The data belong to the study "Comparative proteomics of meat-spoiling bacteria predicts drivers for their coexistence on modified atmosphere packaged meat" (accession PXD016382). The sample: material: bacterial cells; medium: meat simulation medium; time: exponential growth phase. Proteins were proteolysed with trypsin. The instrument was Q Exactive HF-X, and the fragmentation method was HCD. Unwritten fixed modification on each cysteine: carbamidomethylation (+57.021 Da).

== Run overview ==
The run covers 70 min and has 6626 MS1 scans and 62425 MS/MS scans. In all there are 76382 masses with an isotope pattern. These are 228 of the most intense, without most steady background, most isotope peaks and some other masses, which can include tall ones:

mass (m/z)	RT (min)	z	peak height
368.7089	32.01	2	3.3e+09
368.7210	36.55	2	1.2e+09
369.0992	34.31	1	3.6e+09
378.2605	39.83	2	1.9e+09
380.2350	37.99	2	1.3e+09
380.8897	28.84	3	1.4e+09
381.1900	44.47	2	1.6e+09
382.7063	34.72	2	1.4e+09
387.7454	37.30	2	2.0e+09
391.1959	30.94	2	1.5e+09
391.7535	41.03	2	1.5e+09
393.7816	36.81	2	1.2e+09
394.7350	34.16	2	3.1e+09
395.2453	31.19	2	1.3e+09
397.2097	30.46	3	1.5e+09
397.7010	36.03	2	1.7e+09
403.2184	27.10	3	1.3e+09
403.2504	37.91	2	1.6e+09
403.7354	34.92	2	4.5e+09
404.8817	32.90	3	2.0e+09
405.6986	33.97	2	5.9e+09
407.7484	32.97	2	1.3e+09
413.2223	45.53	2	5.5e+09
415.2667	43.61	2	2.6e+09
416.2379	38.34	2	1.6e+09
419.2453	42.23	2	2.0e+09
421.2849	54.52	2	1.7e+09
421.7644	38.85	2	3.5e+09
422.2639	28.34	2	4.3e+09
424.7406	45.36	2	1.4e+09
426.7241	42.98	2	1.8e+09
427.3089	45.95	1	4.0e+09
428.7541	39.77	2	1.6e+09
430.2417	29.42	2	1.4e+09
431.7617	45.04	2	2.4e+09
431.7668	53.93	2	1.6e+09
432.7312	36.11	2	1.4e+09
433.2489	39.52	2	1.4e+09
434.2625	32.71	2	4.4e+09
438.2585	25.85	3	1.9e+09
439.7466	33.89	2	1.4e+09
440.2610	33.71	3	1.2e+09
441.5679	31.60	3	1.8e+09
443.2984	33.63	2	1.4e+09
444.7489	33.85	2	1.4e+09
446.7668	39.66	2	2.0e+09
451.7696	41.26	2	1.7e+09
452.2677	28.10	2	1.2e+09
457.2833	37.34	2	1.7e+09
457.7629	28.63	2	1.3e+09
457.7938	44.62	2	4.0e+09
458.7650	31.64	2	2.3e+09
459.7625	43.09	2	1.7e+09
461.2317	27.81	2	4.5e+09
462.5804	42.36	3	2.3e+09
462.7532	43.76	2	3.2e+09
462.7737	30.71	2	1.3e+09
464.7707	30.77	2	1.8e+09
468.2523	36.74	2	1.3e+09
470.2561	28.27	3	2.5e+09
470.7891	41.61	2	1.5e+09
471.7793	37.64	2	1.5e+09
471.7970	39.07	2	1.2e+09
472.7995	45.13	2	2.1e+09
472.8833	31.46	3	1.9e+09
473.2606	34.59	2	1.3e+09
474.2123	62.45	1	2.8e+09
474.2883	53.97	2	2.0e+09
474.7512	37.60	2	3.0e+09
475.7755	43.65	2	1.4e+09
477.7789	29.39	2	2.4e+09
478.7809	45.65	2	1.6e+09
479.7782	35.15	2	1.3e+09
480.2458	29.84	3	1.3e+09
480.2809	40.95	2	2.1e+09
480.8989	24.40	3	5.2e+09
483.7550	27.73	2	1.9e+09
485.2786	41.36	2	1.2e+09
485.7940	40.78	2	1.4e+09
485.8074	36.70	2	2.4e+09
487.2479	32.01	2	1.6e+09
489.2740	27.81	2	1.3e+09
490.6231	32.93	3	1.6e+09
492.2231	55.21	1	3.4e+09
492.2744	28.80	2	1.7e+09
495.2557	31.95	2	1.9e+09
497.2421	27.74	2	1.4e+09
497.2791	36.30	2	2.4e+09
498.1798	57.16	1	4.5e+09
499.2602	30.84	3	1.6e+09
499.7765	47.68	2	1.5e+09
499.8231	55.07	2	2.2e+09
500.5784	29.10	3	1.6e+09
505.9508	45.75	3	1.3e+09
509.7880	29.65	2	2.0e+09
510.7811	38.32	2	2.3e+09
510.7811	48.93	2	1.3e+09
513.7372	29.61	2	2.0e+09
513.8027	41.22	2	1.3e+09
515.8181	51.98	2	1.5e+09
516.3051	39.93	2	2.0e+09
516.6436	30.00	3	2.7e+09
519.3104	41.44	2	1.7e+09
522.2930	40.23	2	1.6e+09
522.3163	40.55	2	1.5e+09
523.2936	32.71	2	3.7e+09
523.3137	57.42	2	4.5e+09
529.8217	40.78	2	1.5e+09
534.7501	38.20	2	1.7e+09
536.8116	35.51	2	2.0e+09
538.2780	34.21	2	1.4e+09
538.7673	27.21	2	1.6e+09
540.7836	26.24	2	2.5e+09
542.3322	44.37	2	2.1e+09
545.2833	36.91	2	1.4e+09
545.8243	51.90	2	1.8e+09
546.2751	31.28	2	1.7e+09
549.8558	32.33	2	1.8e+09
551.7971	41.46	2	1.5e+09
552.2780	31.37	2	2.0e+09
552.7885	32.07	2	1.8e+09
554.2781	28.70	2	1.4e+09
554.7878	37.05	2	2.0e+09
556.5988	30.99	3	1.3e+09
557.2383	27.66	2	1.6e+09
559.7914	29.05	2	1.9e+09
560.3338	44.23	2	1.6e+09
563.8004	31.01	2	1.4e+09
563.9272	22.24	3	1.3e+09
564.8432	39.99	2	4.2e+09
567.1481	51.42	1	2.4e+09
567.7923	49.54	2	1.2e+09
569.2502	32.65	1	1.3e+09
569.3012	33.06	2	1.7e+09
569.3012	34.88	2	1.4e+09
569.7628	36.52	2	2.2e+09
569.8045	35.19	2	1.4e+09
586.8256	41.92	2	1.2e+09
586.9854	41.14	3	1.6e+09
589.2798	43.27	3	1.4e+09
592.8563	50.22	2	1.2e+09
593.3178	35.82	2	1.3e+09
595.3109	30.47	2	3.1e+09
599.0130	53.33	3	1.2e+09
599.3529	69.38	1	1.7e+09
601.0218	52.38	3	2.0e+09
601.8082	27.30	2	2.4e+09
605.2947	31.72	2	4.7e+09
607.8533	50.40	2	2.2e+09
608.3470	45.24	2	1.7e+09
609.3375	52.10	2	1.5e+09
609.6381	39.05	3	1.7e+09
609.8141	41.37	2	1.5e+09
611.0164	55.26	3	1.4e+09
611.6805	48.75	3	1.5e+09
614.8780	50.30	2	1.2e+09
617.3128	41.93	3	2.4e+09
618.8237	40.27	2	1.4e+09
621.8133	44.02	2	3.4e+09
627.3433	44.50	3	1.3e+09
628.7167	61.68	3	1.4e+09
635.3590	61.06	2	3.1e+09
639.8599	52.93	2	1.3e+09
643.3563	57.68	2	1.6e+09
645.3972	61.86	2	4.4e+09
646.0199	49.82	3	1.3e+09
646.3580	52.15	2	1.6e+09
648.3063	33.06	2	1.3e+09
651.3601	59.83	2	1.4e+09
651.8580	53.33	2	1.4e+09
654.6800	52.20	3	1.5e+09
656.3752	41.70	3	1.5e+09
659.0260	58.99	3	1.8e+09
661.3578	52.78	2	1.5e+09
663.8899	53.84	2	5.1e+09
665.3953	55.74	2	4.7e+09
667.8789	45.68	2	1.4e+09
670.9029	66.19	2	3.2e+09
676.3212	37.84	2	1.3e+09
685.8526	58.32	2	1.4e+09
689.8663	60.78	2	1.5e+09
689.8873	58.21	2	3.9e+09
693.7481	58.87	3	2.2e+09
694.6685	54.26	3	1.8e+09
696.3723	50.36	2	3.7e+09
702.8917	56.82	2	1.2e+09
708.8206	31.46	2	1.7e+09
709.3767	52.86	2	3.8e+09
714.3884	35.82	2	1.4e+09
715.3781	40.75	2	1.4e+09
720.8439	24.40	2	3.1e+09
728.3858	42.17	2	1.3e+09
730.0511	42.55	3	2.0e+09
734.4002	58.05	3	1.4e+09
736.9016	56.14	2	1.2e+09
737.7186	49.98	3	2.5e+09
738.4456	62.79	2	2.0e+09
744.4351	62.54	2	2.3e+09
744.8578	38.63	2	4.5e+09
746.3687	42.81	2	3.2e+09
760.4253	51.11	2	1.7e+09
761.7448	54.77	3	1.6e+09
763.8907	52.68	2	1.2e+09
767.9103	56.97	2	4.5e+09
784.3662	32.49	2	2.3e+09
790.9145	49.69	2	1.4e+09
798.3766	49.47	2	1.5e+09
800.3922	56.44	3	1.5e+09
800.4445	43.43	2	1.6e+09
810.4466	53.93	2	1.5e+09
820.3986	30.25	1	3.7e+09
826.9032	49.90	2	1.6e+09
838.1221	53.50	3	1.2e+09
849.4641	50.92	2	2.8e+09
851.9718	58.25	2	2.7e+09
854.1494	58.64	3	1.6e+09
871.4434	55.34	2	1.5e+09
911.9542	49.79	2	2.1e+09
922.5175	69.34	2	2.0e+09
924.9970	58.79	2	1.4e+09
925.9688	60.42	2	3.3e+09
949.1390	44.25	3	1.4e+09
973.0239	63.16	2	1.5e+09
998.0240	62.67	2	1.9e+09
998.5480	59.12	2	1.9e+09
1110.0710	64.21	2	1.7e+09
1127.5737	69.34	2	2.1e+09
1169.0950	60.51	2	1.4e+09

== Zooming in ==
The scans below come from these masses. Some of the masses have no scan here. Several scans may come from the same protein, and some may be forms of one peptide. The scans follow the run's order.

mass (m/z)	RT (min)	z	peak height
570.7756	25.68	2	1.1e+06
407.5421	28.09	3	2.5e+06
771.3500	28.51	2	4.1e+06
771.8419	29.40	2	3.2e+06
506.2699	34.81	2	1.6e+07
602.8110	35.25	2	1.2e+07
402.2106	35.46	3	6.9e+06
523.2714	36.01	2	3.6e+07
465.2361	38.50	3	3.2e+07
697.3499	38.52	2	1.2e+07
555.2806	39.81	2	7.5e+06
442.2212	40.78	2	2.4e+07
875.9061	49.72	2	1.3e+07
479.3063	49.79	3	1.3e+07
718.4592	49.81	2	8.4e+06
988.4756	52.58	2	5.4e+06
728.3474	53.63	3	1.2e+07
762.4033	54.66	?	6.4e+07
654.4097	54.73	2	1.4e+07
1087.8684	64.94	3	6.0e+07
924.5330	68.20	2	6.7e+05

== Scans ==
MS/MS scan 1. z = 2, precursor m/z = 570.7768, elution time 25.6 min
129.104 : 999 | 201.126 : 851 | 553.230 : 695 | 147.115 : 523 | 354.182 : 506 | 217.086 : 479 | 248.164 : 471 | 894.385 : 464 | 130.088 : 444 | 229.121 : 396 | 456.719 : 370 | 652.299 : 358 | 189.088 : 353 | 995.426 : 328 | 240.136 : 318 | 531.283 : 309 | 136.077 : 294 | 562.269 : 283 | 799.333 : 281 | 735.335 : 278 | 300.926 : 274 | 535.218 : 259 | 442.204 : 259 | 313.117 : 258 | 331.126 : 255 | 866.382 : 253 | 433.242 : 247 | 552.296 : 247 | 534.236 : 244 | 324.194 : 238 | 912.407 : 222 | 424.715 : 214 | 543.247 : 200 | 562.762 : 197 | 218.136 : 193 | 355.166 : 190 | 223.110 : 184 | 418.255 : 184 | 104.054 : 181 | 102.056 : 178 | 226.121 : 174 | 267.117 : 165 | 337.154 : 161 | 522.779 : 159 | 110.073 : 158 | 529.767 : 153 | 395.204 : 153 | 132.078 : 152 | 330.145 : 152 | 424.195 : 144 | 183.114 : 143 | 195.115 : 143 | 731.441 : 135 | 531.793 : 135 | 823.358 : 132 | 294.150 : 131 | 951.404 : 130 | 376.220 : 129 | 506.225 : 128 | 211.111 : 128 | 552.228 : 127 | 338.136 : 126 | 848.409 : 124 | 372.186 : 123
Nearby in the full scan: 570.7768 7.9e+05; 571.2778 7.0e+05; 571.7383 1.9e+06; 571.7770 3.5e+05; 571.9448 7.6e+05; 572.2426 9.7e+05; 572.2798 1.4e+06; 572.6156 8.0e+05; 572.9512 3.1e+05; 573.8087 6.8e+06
Fragment matches: a1 (102.06), immonium M (104.05), y1-H2O (129.10), y1-NH3 (130.09), y1 (147.12), a2 (201.13), b2-H2O (211.11), b2 (229.12), y2 (248.16), b3-H2O (324.19), y3 (395.20), y7-CH4SO++ (424.72), y7++ (456.72), y4-NH3 (506.23), p-NH3++ (562.27), y5 (652.30), y6 (799.33), y7 (912.41)
Suggested sequence: EVIM[Oxidation]EQM[Oxidation]TK, probability 0.99

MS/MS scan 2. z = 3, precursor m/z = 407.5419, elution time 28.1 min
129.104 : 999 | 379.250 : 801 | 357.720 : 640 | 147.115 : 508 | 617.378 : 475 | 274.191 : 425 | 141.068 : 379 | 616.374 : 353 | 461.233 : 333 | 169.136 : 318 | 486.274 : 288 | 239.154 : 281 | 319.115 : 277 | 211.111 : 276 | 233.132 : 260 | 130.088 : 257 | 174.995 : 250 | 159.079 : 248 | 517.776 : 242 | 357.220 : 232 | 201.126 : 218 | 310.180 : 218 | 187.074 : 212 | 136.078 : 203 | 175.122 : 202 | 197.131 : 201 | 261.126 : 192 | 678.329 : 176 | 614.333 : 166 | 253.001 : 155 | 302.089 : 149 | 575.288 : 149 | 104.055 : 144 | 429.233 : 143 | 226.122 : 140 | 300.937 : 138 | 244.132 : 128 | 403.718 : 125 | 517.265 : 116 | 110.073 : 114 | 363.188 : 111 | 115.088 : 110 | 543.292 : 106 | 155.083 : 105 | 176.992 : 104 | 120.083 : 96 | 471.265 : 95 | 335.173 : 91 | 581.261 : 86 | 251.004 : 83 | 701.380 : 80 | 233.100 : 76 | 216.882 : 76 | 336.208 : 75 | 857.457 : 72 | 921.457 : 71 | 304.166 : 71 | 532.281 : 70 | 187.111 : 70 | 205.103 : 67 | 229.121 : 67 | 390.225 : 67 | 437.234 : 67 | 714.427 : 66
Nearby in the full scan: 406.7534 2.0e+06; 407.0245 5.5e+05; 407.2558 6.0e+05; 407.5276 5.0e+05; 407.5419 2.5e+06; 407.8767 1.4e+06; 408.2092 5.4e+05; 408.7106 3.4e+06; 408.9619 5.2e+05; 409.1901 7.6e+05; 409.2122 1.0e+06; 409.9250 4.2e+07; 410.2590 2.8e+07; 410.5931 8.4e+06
Fragment matches: immonium M (104.06), a2 (159.08), y1 (175.12), b2 (187.07), y2 (304.17), y6++ (403.72), y7-CH4SO++ (429.23), y7++ (461.23), y8++ (517.78), y9-CH4SO++ (543.29), y9++ (575.29), y5-CH4SO (614.33), y5 (678.33), y7-CH4SO (857.46), y7 (921.46)
Suggested sequence: ADIDKNM[Oxidation]LER, probability 0.99

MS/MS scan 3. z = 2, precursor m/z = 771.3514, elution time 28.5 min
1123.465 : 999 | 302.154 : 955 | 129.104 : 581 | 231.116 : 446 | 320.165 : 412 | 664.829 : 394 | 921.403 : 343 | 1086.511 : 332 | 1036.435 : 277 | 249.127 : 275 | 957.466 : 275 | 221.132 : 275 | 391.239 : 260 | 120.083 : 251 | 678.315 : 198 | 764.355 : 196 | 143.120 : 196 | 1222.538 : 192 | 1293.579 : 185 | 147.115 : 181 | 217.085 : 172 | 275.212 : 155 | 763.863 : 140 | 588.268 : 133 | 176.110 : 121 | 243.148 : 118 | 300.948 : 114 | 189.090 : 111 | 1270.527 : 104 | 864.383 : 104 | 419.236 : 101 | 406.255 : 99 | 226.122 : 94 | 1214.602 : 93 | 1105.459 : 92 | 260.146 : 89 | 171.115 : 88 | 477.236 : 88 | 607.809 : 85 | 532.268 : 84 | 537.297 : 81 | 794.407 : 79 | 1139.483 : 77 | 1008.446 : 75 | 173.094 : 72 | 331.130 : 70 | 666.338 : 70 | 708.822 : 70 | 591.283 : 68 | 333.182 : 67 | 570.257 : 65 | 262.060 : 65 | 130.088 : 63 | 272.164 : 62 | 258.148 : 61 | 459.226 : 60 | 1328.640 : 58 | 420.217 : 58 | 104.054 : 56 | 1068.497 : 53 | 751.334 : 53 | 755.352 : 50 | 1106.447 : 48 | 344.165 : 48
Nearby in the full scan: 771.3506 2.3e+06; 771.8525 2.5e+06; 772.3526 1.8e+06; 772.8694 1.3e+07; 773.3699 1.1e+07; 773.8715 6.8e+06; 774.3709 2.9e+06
Fragment matches: immonium F (120.08), y1-H2O (129.10), y1-NH3 (130.09), int(AV-CO) (143.12), y1 (147.12), int(AV) (171.12), int(TA) (173.09), int(ES-CO) (189.09), int(ES) (217.09), a2 (221.13), b2-H2O (231.12), b2 (249.13), y2-H2O (258.15), int(TAV) (272.16), b3-H2O (302.15), b3 (320.17), int(ESN) (331.13), y3 (333.18), a4 (391.24), b4 (419.24), y4 (420.22), y5-H2O (459.23), y5 (477.24), y6 (591.28), b7 (678.32), b9 (864.38), y10 (921.40), y11 (1036.44), b12-NH3 (1105.46), y12-NH3 (1106.45), y12 (1123.47), y13 (1222.54), y14 (1293.58)
Suggested sequence: FTAVSDGGESNGSGEK, probability 0.99

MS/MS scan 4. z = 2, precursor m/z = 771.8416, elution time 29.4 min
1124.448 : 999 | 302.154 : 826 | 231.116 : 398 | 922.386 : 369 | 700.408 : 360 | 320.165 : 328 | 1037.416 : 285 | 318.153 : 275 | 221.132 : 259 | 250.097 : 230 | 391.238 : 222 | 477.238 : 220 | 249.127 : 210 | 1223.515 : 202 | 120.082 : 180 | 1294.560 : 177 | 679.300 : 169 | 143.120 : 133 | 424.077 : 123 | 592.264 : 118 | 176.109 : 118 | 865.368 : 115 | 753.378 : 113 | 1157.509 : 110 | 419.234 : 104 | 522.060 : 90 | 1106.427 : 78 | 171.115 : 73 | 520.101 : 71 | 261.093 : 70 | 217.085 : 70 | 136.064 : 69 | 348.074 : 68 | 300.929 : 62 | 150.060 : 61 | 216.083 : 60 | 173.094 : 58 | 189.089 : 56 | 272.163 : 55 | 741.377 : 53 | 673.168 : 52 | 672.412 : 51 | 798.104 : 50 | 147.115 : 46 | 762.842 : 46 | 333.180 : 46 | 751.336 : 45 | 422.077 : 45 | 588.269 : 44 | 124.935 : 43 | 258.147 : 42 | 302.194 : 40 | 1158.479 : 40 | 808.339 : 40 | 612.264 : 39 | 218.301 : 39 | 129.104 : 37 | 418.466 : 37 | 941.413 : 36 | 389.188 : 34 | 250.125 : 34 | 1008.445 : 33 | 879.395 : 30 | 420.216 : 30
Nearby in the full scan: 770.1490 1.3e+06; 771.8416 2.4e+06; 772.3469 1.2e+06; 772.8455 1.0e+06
Relative to scan 3, this peptide measures about 0.98 Da heavier. The peaks in common include scan 3's b2, b3, b4, y1, y3, y4 and y5. Shifted by that mass: scan 3's y6 to 592.26, y10 to 922.39, y11 to 1037.42, y12 to 1124.45, y13 to 1223.52.
Fragment matches: immonium F (120.08), y1-H2O (129.10), int(AV-CO) (143.12), y1 (147.12), int(AV) (171.12), int(TA) (173.09), int(ES-CO) (189.09), int(ES) (217.09), a2 (221.13), b2-H2O (231.12), b2 (249.13), y2-H2O (258.15), int(TAV) (272.16), b3-H2O (302.15), b3 (320.17), y3 (333.18), a4 (391.24), b4 (419.23), y4 (420.22), y5 (477.24), y6 (592.26), y13++ (612.26), y7 (679.30), p-H2O++ (762.84), y8 (808.34), y9 (865.37), y10 (922.39), y11 (1037.42), y12 (1124.45), y13 (1223.52), y14 (1294.56)
Suggested sequence: FTAVSDGGESN[Deamidated]GSGEK, probability 0.99

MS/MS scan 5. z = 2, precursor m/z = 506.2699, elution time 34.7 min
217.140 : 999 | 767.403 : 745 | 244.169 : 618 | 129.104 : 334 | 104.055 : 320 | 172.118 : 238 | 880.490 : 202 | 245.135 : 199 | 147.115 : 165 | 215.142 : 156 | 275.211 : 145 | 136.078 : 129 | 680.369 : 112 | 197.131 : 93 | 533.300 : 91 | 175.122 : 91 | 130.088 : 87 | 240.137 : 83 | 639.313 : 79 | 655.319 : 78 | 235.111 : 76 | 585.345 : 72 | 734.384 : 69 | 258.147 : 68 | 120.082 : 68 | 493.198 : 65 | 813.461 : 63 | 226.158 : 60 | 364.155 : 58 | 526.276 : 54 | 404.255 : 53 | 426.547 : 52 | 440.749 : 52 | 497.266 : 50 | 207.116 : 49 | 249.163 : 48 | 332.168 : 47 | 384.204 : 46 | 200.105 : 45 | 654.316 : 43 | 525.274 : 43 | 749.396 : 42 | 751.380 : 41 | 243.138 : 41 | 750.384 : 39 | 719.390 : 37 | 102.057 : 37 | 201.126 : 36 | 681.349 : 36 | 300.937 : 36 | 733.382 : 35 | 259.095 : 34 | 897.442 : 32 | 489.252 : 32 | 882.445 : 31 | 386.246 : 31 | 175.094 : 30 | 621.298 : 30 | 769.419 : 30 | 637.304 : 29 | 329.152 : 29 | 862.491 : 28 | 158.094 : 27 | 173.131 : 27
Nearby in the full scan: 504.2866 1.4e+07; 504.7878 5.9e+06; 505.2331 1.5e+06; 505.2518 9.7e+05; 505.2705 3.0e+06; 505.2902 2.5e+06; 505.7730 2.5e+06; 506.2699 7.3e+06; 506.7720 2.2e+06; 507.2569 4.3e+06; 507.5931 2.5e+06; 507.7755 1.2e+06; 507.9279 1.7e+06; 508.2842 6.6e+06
Fragment matches: immonium E (102.06), immonium M (104.06), immonium F (120.08), y1-H2O (129.10), y1-NH3 (130.09), y1 (147.12), int(LS-CO) (173.13), int(LS) (201.13), int(SF-CO) (207.12), a2 (217.14), int(SF) (235.11), b2 (245.14), y4-H2O++ (258.15), int(EE) (259.10), y2 (275.21), b3 (332.17), int(SFE) (364.16), y6++ (384.20), y3-H2O (386.25), y3 (404.26), y7++ (440.75), int(SFEE) (493.20), p-H2O++ (497.27), y4 (533.30), y5 (680.37), y6-H2O (749.40), y6 (767.40), y7 (880.49)
Suggested sequence: MLSFEEKK, probability 0.99

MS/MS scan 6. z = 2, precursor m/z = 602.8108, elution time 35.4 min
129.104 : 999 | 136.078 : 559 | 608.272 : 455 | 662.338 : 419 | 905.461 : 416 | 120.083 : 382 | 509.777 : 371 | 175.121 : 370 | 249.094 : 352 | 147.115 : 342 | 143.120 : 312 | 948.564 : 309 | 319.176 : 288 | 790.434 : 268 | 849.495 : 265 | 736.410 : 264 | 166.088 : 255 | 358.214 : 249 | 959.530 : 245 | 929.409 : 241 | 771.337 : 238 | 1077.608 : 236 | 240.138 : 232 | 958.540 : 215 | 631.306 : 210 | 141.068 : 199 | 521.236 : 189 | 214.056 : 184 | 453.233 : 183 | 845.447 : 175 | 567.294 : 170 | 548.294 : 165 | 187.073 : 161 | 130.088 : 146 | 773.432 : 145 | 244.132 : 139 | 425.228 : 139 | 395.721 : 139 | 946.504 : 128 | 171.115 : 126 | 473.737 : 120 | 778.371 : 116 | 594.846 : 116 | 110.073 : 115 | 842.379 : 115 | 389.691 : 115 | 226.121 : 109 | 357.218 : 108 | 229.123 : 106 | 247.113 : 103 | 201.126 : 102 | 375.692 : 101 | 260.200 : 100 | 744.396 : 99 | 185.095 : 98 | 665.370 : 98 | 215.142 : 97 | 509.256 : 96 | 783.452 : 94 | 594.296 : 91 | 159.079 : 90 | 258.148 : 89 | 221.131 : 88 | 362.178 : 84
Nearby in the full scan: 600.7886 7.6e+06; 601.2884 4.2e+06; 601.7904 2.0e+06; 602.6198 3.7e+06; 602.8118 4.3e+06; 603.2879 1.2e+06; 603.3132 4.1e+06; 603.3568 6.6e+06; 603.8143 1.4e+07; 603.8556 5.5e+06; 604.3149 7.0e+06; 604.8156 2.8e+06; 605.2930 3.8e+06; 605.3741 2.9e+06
Relative to scan 2, the neutral mass is about 16.00 Da lighter. Shared peaks include that scan's b2 and y1. Shifted by that mass, divided by the ion's charge: scan 2's y5 to 662.34, y6++ to 395.72, y7 to 905.46, y7++ to 453.23, y8++ to 509.78.
Fragment matches: a2 (159.08), y1 (175.12), b2 (187.07), int(IDK) (357.22), y6++ (395.72), y7++ (453.23), y8++ (509.78), y4 (548.29), y9++ (567.29), p-NH3++ (594.30), y5 (662.34), b7-NH3 (771.34), y6 (790.43), y7 (905.46)
Suggested sequence: ADIDKNMLER, probability 0.99

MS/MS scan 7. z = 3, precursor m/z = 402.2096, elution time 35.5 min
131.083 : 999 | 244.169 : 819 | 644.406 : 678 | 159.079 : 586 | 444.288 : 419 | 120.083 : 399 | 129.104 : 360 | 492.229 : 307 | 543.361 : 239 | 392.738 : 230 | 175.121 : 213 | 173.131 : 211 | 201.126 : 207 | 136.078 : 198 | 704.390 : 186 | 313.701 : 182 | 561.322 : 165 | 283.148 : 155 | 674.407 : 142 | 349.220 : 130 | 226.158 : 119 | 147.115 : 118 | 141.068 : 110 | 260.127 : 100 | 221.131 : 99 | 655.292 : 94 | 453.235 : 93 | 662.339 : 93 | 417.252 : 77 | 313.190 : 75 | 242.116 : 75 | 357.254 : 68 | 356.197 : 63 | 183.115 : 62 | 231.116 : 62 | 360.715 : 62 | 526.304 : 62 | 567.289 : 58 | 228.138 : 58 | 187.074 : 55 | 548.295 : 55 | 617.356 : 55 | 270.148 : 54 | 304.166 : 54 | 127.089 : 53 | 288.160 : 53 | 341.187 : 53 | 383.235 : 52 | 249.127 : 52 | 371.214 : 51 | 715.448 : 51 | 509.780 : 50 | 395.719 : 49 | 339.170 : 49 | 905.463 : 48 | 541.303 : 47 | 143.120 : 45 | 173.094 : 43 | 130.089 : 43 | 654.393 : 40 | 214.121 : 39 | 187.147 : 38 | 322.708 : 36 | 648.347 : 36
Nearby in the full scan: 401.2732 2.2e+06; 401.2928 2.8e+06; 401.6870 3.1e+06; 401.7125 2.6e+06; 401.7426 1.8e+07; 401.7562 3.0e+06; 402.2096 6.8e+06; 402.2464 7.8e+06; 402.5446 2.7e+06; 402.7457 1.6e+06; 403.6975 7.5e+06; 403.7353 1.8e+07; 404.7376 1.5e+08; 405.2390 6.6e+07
Same neutral mass as scan 6, in a different charge state and at about the same time. Recurring here: scan 6's y1, y4, y5, y6++, y7, y7++, y8++ and y9++.
Fragment matches: a2 (159.08), y1 (175.12), b2 (187.07), y2 (304.17), y6++ (395.72), y3 (417.25), y7++ (453.24), y8++ (509.78), y4 (548.30), y9++ (567.29), y5 (662.34), y7 (905.46)
Suggested sequence: ADIDKNMLER, probability 0.90
Probably co-isolated: SATVSLPK, charge 2, m/z 401.74; its peaks: y1 (147.12), y2 (244.17), b3 (260.13), y3 (357.25), y4 (444.29), y5 (543.36), y6 (644.41), y7 (715.45)

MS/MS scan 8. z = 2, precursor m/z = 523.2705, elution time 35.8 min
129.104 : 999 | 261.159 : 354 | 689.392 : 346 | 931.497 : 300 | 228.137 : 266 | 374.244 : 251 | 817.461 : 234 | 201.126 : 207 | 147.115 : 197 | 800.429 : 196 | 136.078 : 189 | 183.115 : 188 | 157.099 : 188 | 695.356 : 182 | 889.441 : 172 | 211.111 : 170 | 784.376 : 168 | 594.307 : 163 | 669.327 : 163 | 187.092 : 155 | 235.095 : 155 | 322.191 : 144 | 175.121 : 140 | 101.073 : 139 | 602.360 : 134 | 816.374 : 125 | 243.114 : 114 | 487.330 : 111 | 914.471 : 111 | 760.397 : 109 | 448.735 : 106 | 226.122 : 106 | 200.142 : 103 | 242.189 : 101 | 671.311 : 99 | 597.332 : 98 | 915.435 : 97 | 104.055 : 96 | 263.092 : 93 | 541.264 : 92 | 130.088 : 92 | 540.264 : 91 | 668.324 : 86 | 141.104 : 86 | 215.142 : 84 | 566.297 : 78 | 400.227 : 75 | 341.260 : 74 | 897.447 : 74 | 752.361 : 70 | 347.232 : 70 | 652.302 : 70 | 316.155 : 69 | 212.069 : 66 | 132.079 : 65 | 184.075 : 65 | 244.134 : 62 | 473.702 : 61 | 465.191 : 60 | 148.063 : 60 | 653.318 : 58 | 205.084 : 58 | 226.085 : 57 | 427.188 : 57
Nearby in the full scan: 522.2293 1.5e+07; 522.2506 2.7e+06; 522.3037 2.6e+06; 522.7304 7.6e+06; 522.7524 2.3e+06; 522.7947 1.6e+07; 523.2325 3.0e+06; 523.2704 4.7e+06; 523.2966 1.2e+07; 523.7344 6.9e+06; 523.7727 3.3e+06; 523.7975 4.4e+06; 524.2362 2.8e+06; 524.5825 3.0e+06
Fragment matches: a2 (129.10), y1-NH3 (130.09), immonium Y (136.08), y1 (147.12), b2 (157.10), y3 (347.23), y5 (597.33), y6 (760.40), y7 (889.44)
Suggested sequence: GVEYSYTVK, probability 0.99

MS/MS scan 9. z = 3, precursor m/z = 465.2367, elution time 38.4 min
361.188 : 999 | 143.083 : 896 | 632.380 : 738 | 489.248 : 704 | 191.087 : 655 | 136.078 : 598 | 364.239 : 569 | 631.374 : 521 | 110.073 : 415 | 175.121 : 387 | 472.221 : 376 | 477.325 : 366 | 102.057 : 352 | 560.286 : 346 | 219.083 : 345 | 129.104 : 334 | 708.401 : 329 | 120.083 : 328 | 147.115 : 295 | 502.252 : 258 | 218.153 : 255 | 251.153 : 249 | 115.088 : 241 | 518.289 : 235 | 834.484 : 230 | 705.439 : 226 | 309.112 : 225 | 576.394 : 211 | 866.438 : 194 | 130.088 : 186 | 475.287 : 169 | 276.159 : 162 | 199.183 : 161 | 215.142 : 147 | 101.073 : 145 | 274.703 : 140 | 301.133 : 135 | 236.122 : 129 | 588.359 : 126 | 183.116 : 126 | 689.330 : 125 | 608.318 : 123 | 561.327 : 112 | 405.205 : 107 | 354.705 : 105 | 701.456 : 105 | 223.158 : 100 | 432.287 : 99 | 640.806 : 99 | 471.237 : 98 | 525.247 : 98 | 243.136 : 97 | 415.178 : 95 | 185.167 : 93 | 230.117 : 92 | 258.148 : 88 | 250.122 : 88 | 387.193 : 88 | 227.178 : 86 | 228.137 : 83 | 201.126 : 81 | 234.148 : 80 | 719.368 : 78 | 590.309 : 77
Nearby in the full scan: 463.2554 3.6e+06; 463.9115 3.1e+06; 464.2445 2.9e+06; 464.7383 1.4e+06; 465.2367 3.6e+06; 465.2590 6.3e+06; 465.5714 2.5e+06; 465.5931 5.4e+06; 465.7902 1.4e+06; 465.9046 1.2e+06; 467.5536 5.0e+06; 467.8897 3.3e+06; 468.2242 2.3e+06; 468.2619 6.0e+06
Fragment matches: immonium E (102.06), immonium H (110.07), immonium F (120.08), y1-H2O (129.10), y1-NH3 (130.09), immonium Y (136.08), y1 (147.12), y2-NH3 (201.13), y2 (218.15), b2 (228.14), y9++ (502.25), y11++ (640.81), y7 (719.37), y8 (866.44)
Suggested sequence: LNYHFEDSAVAK, probability 0.99

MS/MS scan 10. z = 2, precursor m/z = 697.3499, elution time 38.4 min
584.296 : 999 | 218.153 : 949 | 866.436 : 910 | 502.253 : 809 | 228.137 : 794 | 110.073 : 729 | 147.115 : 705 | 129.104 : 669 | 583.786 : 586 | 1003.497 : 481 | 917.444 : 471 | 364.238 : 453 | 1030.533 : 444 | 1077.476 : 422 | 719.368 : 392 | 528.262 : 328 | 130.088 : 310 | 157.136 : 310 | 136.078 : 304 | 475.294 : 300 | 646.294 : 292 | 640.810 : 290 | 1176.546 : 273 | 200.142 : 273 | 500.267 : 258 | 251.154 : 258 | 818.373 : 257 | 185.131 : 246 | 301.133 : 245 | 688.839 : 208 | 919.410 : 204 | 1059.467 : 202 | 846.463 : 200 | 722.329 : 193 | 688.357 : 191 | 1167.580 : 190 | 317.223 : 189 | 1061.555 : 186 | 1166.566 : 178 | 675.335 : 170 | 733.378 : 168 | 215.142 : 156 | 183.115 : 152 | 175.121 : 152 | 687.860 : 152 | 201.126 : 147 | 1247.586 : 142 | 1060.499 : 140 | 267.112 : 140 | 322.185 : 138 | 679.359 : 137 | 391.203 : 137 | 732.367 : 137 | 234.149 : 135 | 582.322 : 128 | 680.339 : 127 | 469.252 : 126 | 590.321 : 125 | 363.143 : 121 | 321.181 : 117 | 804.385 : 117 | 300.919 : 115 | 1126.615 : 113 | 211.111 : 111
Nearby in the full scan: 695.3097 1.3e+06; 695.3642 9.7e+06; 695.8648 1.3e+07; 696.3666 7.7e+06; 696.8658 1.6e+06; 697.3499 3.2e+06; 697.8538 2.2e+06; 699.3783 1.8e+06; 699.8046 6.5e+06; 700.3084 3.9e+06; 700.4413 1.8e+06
Same neutral mass as scan 9, at another charge and at about the same time. Shared peaks include scan 9's b2, y1, y2, y7, y8, y9++ and y11++.
Fragment matches: immonium H (110.07), y1-H2O (129.10), y1-NH3 (130.09), immonium Y (136.08), y1 (147.12), a2 (200.14), y2-NH3 (201.13), b2-NH3 (211.11), y2 (218.15), b2 (228.14), int(YH) (301.13), y3 (317.22), b3 (391.20), y5 (475.29), a4 (500.27), y9++ (502.25), b4 (528.26), y10++ (583.79), y6 (590.32), y11++ (640.81), b5 (675.34), p-NH3++ (688.84), y7 (719.37), b6 (804.39), y8 (866.44), b7 (919.41), y9 (1003.50), b9-H2O (1059.47), b9 (1077.48), y10 (1166.57), b10 (1176.55), b11 (1247.59)
Suggested sequence: LNYHFEDSAVAK, probability 0.99

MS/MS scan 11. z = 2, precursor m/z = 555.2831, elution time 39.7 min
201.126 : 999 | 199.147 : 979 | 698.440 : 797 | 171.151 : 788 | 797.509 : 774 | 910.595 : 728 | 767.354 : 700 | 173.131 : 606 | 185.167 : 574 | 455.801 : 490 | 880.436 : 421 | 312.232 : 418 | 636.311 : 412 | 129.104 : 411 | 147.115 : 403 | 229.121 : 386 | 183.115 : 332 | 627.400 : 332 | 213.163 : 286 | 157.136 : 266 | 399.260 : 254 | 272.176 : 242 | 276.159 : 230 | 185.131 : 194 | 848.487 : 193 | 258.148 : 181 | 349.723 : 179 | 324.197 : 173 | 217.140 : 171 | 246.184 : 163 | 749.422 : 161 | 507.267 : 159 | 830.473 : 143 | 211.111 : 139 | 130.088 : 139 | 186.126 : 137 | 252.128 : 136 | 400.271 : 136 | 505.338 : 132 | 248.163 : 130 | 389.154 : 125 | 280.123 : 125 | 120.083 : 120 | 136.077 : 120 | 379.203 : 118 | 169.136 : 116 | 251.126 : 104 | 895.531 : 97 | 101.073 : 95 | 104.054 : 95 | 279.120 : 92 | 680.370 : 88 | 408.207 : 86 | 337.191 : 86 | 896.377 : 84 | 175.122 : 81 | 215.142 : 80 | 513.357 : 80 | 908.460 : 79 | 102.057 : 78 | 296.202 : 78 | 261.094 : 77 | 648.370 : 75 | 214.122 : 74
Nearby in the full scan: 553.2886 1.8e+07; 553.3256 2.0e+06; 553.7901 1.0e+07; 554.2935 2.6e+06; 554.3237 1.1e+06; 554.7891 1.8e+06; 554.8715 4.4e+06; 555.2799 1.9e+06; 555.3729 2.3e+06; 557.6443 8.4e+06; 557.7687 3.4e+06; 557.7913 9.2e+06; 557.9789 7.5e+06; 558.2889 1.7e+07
Fragment matches: immonium Q (101.07), a1 (102.06), immonium M (104.05), y1-H2O (129.10), y1-NH3 (130.09), y1 (147.12), a2 (201.13), b2-H2O (211.11), b2 (229.12), y2 (248.16), b3-H2O (324.20), y3 (379.20), int(MEQ) (389.15), y4 (507.27), y5 (636.31), y6 (767.35), y7 (880.44)
Suggested sequence: EVIMEQMTK isolated at M+1, probability 0.99

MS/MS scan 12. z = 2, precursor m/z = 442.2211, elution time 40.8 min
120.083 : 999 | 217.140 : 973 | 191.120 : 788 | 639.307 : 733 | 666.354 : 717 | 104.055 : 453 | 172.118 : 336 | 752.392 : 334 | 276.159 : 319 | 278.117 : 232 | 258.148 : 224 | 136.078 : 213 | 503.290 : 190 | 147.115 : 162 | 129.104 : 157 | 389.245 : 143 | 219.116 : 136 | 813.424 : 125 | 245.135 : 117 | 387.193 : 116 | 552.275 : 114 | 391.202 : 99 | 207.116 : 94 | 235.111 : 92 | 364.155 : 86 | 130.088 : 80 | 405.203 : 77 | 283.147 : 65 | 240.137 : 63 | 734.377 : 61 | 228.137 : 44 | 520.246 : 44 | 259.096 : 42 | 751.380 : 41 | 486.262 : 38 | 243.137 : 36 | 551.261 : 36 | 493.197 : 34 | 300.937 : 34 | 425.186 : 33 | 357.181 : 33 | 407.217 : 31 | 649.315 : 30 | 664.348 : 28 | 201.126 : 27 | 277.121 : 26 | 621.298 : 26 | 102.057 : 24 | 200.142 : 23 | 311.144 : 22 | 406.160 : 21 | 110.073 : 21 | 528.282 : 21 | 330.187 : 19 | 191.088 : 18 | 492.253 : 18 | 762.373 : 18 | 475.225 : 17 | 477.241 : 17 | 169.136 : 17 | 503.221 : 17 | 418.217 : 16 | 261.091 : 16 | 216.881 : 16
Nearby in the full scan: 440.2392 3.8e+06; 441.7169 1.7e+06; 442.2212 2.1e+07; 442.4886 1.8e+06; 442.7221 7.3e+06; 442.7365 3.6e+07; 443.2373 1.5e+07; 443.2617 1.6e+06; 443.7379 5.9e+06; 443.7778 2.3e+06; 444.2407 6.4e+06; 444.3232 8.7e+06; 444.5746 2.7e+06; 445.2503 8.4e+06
Against scan 5, the neutral mass is about 128.10 Da lighter. Recurring here: scan 5's b2 and y1. Moved by the same mass: that scan's y3 to 276.16 (y2 here), y4 to 405.20 (y3 here), y5 to 552.28 (y4 here), y6 to 639.31 (y5 here), y7 to 752.39 (y6 here).
Fragment matches: immonium E (102.06), immonium M (104.06), immonium F (120.08), y1-H2O (129.10), y1-NH3 (130.09), y1 (147.12), int(LS) (201.13), int(SF-CO) (207.12), a2 (217.14), int(SF) (235.11), b2 (245.14), y2-H2O (258.15), int(EE) (259.10), y2 (276.16), int(FE) (277.12), int(SFE) (364.16), y3-H2O (387.19), y3 (405.20), int(LSFE) (477.24), int(SFEE) (493.20), y4 (552.28), y5-H2O (621.30), y5 (639.31), y6-H2O (734.38), y6 (752.39)
Suggested sequence: MLSFEEK, probability 0.99
Probably co-isolated: AFYNLEK, charge 2, m/z 442.74; its peaks: b2 (219.12), y3 (389.25), y4 (503.29), y5 (666.35), y6 (813.42)

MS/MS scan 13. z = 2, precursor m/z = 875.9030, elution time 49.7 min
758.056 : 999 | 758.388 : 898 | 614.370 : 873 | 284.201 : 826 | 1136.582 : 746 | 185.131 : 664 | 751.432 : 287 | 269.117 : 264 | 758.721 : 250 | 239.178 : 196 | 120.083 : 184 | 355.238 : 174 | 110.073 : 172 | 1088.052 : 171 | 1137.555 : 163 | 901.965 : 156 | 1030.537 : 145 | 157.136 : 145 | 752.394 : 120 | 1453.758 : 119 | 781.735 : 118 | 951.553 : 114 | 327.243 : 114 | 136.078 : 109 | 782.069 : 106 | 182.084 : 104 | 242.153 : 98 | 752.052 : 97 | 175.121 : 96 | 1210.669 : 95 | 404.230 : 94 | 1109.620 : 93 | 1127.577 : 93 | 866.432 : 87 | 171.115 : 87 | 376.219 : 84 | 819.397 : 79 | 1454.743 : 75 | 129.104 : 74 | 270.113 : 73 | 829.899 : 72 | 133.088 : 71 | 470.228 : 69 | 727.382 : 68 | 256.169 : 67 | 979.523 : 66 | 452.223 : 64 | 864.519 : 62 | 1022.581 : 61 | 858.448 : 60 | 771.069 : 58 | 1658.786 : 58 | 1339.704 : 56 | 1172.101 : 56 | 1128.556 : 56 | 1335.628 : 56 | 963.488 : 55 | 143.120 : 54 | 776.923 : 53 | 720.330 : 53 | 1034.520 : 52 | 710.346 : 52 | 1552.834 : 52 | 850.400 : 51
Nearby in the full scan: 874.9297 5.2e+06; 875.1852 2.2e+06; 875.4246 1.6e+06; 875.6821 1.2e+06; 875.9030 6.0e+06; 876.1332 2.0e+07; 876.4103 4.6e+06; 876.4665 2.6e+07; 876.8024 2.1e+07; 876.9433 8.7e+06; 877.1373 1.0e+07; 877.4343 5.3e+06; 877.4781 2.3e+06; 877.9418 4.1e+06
Fragment matches: immonium F (120.08), immonium Y (136.08), y1 (182.08), y2 (269.12), b8 (850.40), b9 (963.49), b10 (1034.52), b13 (1335.63)
Suggested sequence: TKEAAEGYLADEGFSY, probability 0.90
Probably co-isolated: LAVAPNGSISYVNETSASLHPITQR, charge 3, m/z 875.80; its peaks: y1 (175.12), b2 (185.13), b3 (284.20), b4 (355.24), y3 (404.23), y5 (614.37), y6 (751.43), y7 (864.52), y8 (951.55), y9 (1022.58), y10 (1109.62), y11 (1210.67), y12 (1339.70), y13 (1453.76), y14 (1552.83)

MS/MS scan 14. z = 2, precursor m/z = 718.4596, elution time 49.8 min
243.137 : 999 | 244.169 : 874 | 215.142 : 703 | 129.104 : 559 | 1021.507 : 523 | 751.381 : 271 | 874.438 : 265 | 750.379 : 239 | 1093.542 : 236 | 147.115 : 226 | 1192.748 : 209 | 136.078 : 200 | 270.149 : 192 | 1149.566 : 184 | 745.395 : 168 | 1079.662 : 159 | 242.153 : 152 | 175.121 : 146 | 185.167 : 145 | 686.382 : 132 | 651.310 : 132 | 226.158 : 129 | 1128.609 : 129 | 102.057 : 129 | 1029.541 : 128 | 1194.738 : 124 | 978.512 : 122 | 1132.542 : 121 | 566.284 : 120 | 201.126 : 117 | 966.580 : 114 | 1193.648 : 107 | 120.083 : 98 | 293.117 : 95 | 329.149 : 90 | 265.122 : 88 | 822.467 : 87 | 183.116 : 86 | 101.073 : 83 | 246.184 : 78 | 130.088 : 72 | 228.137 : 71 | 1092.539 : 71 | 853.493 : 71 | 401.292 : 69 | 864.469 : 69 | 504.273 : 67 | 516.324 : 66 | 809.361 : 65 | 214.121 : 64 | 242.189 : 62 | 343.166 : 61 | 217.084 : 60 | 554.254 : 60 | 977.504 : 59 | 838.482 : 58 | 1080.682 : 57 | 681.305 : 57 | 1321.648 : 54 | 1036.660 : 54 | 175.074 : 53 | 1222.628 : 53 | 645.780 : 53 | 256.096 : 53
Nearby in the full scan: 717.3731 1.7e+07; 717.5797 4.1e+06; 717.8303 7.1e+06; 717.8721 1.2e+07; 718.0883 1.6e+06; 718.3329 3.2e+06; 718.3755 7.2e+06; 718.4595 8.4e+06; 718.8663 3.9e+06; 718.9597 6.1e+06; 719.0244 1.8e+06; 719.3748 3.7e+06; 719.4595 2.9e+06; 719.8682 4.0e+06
Fragment matches: immonium E (102.06), y1-H2O (129.10), y1-NH3 (130.09), y1 (147.12), y2-H2O (226.16), b2 (242.19), y2 (244.17), b9 (853.49), b10 (966.58), y10 (1036.66), b11 (1079.66), b12 (1192.75), y12 (1194.74)
Suggested sequence: KISAGPGEIILIPK, probability 0.99
Probably co-isolated: IEVDNIVM[Oxidation]EEVK, charge 2, m/z 717.37; its peaks: b2 (243.14), y2 (246.18), y4 (504.27), y5 (651.31), y6 (750.38), y9 (1092.54)

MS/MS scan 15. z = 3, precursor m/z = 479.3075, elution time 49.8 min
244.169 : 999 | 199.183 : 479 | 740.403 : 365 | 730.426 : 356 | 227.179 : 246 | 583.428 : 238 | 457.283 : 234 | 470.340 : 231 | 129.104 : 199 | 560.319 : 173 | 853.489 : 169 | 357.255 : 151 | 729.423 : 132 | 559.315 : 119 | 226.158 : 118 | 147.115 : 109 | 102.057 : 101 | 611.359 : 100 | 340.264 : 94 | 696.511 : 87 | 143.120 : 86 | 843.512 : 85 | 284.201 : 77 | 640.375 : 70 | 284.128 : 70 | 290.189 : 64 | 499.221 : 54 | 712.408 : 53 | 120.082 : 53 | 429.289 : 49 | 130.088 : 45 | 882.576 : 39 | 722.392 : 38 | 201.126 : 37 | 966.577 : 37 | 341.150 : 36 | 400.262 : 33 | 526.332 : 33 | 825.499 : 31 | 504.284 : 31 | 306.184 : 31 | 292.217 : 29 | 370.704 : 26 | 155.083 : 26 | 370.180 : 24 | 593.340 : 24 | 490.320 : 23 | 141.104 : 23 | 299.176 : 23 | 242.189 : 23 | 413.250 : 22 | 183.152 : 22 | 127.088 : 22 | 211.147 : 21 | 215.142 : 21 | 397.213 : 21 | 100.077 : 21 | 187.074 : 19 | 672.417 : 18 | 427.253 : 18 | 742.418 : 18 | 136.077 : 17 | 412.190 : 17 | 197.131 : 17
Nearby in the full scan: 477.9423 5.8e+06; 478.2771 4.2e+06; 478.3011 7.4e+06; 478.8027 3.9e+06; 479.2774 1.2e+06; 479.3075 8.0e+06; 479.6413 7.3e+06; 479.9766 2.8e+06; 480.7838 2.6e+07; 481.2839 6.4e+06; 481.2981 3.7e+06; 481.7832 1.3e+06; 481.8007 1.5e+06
The same neutral mass as scan 14, in a different charge state and at about the same time. Shared peaks include scan 14's b2, b9, b10, y1 and y2.
Fragment matches: immonium E (102.06), int(GP-CO) (127.09), y1-H2O (129.10), y1-NH3 (130.09), y1 (147.12), int(GP) (155.08), int(IP-CO) (183.15), int(GE) (187.07), int(II-CO) (199.18), int(IS) (201.13), int(IP) (211.15), y2-H2O (226.16), int(II) (227.18), b2 (242.19), y2 (244.17), int(PGE) (284.13), y5++ (292.22), b7++ (306.18), int(IIL) (340.26), int(GPGE) (341.15), y3 (357.26), b8++ (370.70), int(PGEI) (397.21), b4 (400.26), b9++ (427.25), a5 (429.29), b5 (457.28), y4 (470.34), y9++ (490.32), y5 (583.43), b7 (611.36), y6 (696.51), a8 (712.41), b8-H2O (722.39), b8 (740.40), a9 (825.50), b9 (853.49), y8 (882.58), b10 (966.58)
Suggested sequence: KISAGPGEIILIPK, probability 0.99

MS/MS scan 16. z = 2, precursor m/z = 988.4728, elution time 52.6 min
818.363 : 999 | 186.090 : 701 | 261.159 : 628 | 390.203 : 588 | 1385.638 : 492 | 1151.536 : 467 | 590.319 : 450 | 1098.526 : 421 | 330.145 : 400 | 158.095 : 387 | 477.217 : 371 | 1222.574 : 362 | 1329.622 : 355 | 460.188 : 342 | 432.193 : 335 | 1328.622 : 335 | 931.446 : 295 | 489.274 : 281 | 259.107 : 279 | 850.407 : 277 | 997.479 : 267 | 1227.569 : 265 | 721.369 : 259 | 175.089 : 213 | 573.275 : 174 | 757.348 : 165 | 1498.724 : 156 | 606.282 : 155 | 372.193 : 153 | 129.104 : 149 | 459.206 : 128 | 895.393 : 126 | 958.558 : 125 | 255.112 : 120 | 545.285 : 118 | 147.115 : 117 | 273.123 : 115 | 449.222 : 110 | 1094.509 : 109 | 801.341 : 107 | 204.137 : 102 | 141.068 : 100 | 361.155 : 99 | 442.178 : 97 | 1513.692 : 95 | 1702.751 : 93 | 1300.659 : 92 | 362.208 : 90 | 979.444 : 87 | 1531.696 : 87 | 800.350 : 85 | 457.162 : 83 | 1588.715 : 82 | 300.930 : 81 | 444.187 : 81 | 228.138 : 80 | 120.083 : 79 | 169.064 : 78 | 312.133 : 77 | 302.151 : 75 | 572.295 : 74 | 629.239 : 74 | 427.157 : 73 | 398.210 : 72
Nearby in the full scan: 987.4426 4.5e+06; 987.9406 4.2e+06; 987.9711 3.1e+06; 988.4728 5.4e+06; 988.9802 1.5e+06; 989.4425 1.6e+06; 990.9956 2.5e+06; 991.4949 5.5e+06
Fragment matches: immonium F (120.08), y1-H2O (129.10), y1 (147.12), int(NA-CO) (158.10), int(NA) (186.09), b3 (259.11), y2 (261.16), a4 (302.15), b4-H2O (312.13), b4 (330.15), y3 (362.21), a5 (449.22), int(PDED) (457.16), b5-H2O (459.21), b5-NH3 (460.19), b5 (477.22), b6-H2O (572.30), b6-NH3 (573.28), y5 (606.28), y7-H2O (800.35), y7-NH3 (801.34), y7 (818.36), y15-NH3++ (850.41), y8 (931.45), y9 (1094.51), y10 (1151.54), y11 (1222.57), y12 (1385.64), y13 (1498.72)
Suggested sequence: SGNAFIYAGYLPDEDTNK isolated at M+1, probability 0.99

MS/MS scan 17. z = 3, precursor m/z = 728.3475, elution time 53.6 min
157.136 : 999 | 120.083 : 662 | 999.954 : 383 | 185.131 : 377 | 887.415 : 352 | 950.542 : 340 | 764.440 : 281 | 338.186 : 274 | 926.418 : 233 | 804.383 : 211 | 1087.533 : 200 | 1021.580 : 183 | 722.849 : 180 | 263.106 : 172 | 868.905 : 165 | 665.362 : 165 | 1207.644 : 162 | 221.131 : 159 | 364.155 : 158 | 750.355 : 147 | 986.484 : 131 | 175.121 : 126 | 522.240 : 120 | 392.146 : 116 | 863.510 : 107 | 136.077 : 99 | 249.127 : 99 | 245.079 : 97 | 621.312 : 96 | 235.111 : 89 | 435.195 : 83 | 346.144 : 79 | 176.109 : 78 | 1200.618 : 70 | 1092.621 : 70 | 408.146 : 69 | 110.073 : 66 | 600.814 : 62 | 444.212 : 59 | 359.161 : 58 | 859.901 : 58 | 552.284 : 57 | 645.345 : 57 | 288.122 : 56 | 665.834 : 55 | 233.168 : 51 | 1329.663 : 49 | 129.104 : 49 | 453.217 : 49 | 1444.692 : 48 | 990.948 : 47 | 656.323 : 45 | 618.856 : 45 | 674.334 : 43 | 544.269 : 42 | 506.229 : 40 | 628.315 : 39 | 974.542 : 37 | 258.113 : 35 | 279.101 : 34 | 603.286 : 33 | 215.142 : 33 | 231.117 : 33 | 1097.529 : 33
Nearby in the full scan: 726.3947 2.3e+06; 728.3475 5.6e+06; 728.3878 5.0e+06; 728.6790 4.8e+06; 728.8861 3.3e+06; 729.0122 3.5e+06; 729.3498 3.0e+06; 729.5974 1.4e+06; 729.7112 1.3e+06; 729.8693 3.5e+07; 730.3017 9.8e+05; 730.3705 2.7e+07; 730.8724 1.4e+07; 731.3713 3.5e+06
Fragment matches: immonium H (110.07), immonium F (120.08), immonium Y (136.08), a2 (157.14), y1 (175.12), b2 (185.13), int(LT) (215.14), int(FD-CO) (235.11), int(DE) (245.08), int(FD) (263.11), int(YD) (279.10), int(DEY) (408.15), y7++ (444.21), y4 (522.24), y9++ (544.27), y10++ (600.81), y5 (621.31), y12++ (722.85), y6 (750.36), y13++ (804.38), y14-H2O++ (859.90), y14++ (868.91), y7 (887.42), y15++ (926.42), y8 (986.48), y16-H2O++ (990.95), y16++ (999.95), y9 (1087.53), y10 (1200.62), y11 (1329.66), y12 (1444.69)
Suggested sequence: AIFDEYDELTVHEVSMER, probability 0.99
Probably co-isolated: FTDAASVVIVDYR, charge 2, m/z 728.39; its peaks: b2 (249.13), y2 (338.19), b3 (364.16), b4 (435.20), y3 (453.22), b5 (506.23), y4 (552.28), y6 (764.44), y7 (863.51), y8 (950.54), y9 (1021.58), y10 (1092.62), y11 (1207.64)

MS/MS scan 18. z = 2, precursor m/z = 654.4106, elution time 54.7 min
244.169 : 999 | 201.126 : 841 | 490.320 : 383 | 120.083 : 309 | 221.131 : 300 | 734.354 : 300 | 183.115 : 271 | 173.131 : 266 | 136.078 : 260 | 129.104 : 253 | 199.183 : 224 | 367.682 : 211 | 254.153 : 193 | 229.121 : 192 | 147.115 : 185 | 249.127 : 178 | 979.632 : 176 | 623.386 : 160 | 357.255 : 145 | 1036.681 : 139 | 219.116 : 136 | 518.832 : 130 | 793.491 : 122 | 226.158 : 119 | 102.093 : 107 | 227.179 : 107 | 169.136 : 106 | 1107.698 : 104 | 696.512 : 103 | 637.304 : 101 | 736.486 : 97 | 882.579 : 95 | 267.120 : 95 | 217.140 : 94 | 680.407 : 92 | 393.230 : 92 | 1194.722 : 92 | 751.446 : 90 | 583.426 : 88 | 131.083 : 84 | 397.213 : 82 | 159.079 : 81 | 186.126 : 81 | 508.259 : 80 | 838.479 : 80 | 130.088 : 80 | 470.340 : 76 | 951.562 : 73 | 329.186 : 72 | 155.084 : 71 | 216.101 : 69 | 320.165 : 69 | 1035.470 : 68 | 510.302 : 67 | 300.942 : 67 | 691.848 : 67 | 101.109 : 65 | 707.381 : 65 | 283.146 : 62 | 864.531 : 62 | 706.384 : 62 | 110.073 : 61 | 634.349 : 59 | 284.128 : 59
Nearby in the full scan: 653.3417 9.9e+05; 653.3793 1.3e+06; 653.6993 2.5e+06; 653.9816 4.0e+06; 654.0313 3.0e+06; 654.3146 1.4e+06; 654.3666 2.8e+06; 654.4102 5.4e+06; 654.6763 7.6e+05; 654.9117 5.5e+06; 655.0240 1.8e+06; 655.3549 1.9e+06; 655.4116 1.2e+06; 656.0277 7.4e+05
Relative to scan 15, this peptide measures about 128.09 Da lighter. Shared peaks include that scan's y1, y2, y3, y4, y5, y6, y8 and y9++. Moved by the same mass: that scan's b5 to 329.19 (b4 here), b10 to 838.48 (b9 here).
Fragment matches: immonium K (101.11), y1-H2O (129.10), y1-NH3 (130.09), int(SA-CO) (131.08), y1 (147.12), int(GP) (155.08), int(SA) (159.08), a2 (173.13), b2-H2O (183.12), int(II-CO) (199.18), b2 (201.13), int(SAG) (216.10), y2-H2O (226.16), int(II) (227.18), y2 (244.17), b3-H2O (254.15), int(AGPG) (283.15), int(PGE) (284.13), b4 (329.19), y3 (357.26), int(PGEI) (397.21), y4 (470.34), y9++ (490.32), int(PGEII) (510.30), y10++ (518.83), y5 (583.43), int(PGEIIL) (623.39), y6 (696.51), b8-H2O (707.38), b9 (838.48), y8 (882.58), b10 (951.56), y9 (979.63), y11 (1107.70), y12 (1194.72)
Suggested sequence: ISAGPGEIILIPK, probability 0.99

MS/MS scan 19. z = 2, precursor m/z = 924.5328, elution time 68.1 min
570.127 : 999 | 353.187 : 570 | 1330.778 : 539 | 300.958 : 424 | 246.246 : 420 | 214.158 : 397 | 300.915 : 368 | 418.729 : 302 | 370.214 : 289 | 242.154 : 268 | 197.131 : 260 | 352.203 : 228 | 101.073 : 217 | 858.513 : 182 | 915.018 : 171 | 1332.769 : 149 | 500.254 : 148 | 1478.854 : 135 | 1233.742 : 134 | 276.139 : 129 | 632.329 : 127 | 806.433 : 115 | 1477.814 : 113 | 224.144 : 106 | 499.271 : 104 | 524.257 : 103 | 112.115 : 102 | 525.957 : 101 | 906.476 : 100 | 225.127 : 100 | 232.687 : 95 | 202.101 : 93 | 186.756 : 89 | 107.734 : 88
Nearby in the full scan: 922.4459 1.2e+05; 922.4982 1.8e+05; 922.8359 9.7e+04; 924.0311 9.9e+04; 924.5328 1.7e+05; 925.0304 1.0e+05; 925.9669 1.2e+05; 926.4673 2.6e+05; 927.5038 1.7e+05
Fragment matches: a1 (101.07), int(PV) (197.13), a2 (214.16), b2-H2O (224.14), b2-NH3 (225.13), b2 (242.15), int(QF) (276.14), b3-H2O (352.20), b3-NH3 (353.19), b3 (370.21), b4-H2O (499.27), b4-NH3 (500.25), y6 (632.33), y8 (858.51), p-H2O++ (915.02), y11 (1233.74), y12 (1330.78)
Suggested sequence: QIQFPVYLLIGEADLK isolated at M+1, probability 0.90

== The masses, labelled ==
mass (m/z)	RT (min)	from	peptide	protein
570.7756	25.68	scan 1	EVIM[Oxidation]EQM[Oxidation]TK	Cupin domain-containing protein (A0AAW9JML8)
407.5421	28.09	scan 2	ADIDKNM[Oxidation]LER	Cupin domain-containing protein (A0AAW9JML8)
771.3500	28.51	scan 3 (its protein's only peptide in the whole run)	FTAVSDGGESNGSGEK	GRP family sugar transporter (A0AAW9JP48) (rests on one peptide)
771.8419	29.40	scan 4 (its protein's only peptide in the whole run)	FTAVSDGGESN[Deamidated]GSGEK	GRP family sugar transporter (A0AAW9JP48) (rests on one peptide)
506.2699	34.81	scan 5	MLSFEEKK	Phage protein (A0AAW9K823)
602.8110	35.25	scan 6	ADIDKNMLER	Cupin domain-containing protein (A0AAW9JML8)
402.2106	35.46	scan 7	ADIDKNMLER	Cupin domain-containing protein (A0AAW9JML8)
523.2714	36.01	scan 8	GVEYSYTVK	menH
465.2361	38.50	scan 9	LNYHFEDSAVAK	Phage protein (A0AAW9K823)
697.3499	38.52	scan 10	LNYHFEDSAVAK	Phage protein (A0AAW9K823)
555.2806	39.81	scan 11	EVIMEQMTK isolated at M+1	Cupin domain-containing protein (A0AAW9JML8)
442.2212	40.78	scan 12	MLSFEEK	Phage protein (A0AAW9K823)
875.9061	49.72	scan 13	TKEAAEGYLADEGFSY	Phage protein (A0AAW9K823)
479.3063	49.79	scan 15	KISAGPGEIILIPK	Cupin domain-containing protein (A0AAW9JML8)
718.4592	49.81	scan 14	KISAGPGEIILIPK	Cupin domain-containing protein (A0AAW9JML8)
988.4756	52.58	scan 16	SGNAFIYAGYLPDEDTNK isolated at M+1	Phage protein (A0AAW9K823)
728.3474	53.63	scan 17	AIFDEYDELTVHEVSMER	Phage protein (A0AAW9K823)
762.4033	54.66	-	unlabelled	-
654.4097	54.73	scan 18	ISAGPGEIILIPK	Cupin domain-containing protein (A0AAW9JML8)
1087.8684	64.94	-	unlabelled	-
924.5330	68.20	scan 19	QIQFPVYLLIGEADLK isolated at M+1	menH

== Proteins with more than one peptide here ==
- Scans 1, 2, 6, 7, 11, 14, 15 and 18: 4 peptides of Cupin domain-containing protein (RAK27_04110, A0AAW9JML8). These scans cover residues 2-11, 15-23 and 112-125 of its 151 residues.
- Scans 5, 9, 10, 12, 13, 16 and 17: 6 peptides of Phage protein (RAK27_12045, A0AAW9K823). These scans cover residues 1-38, 49-66 and 137-152 of its 152 residues.
- Scans 8 and 19: 2 peptides of Putative 2-succinyl-6-hydroxy-2,4-cyclohexadiene-1-carboxylate synthase (menH, A0AAW9K6U6). These scans cover residues 7-15 and 211-226 of its 273 residues.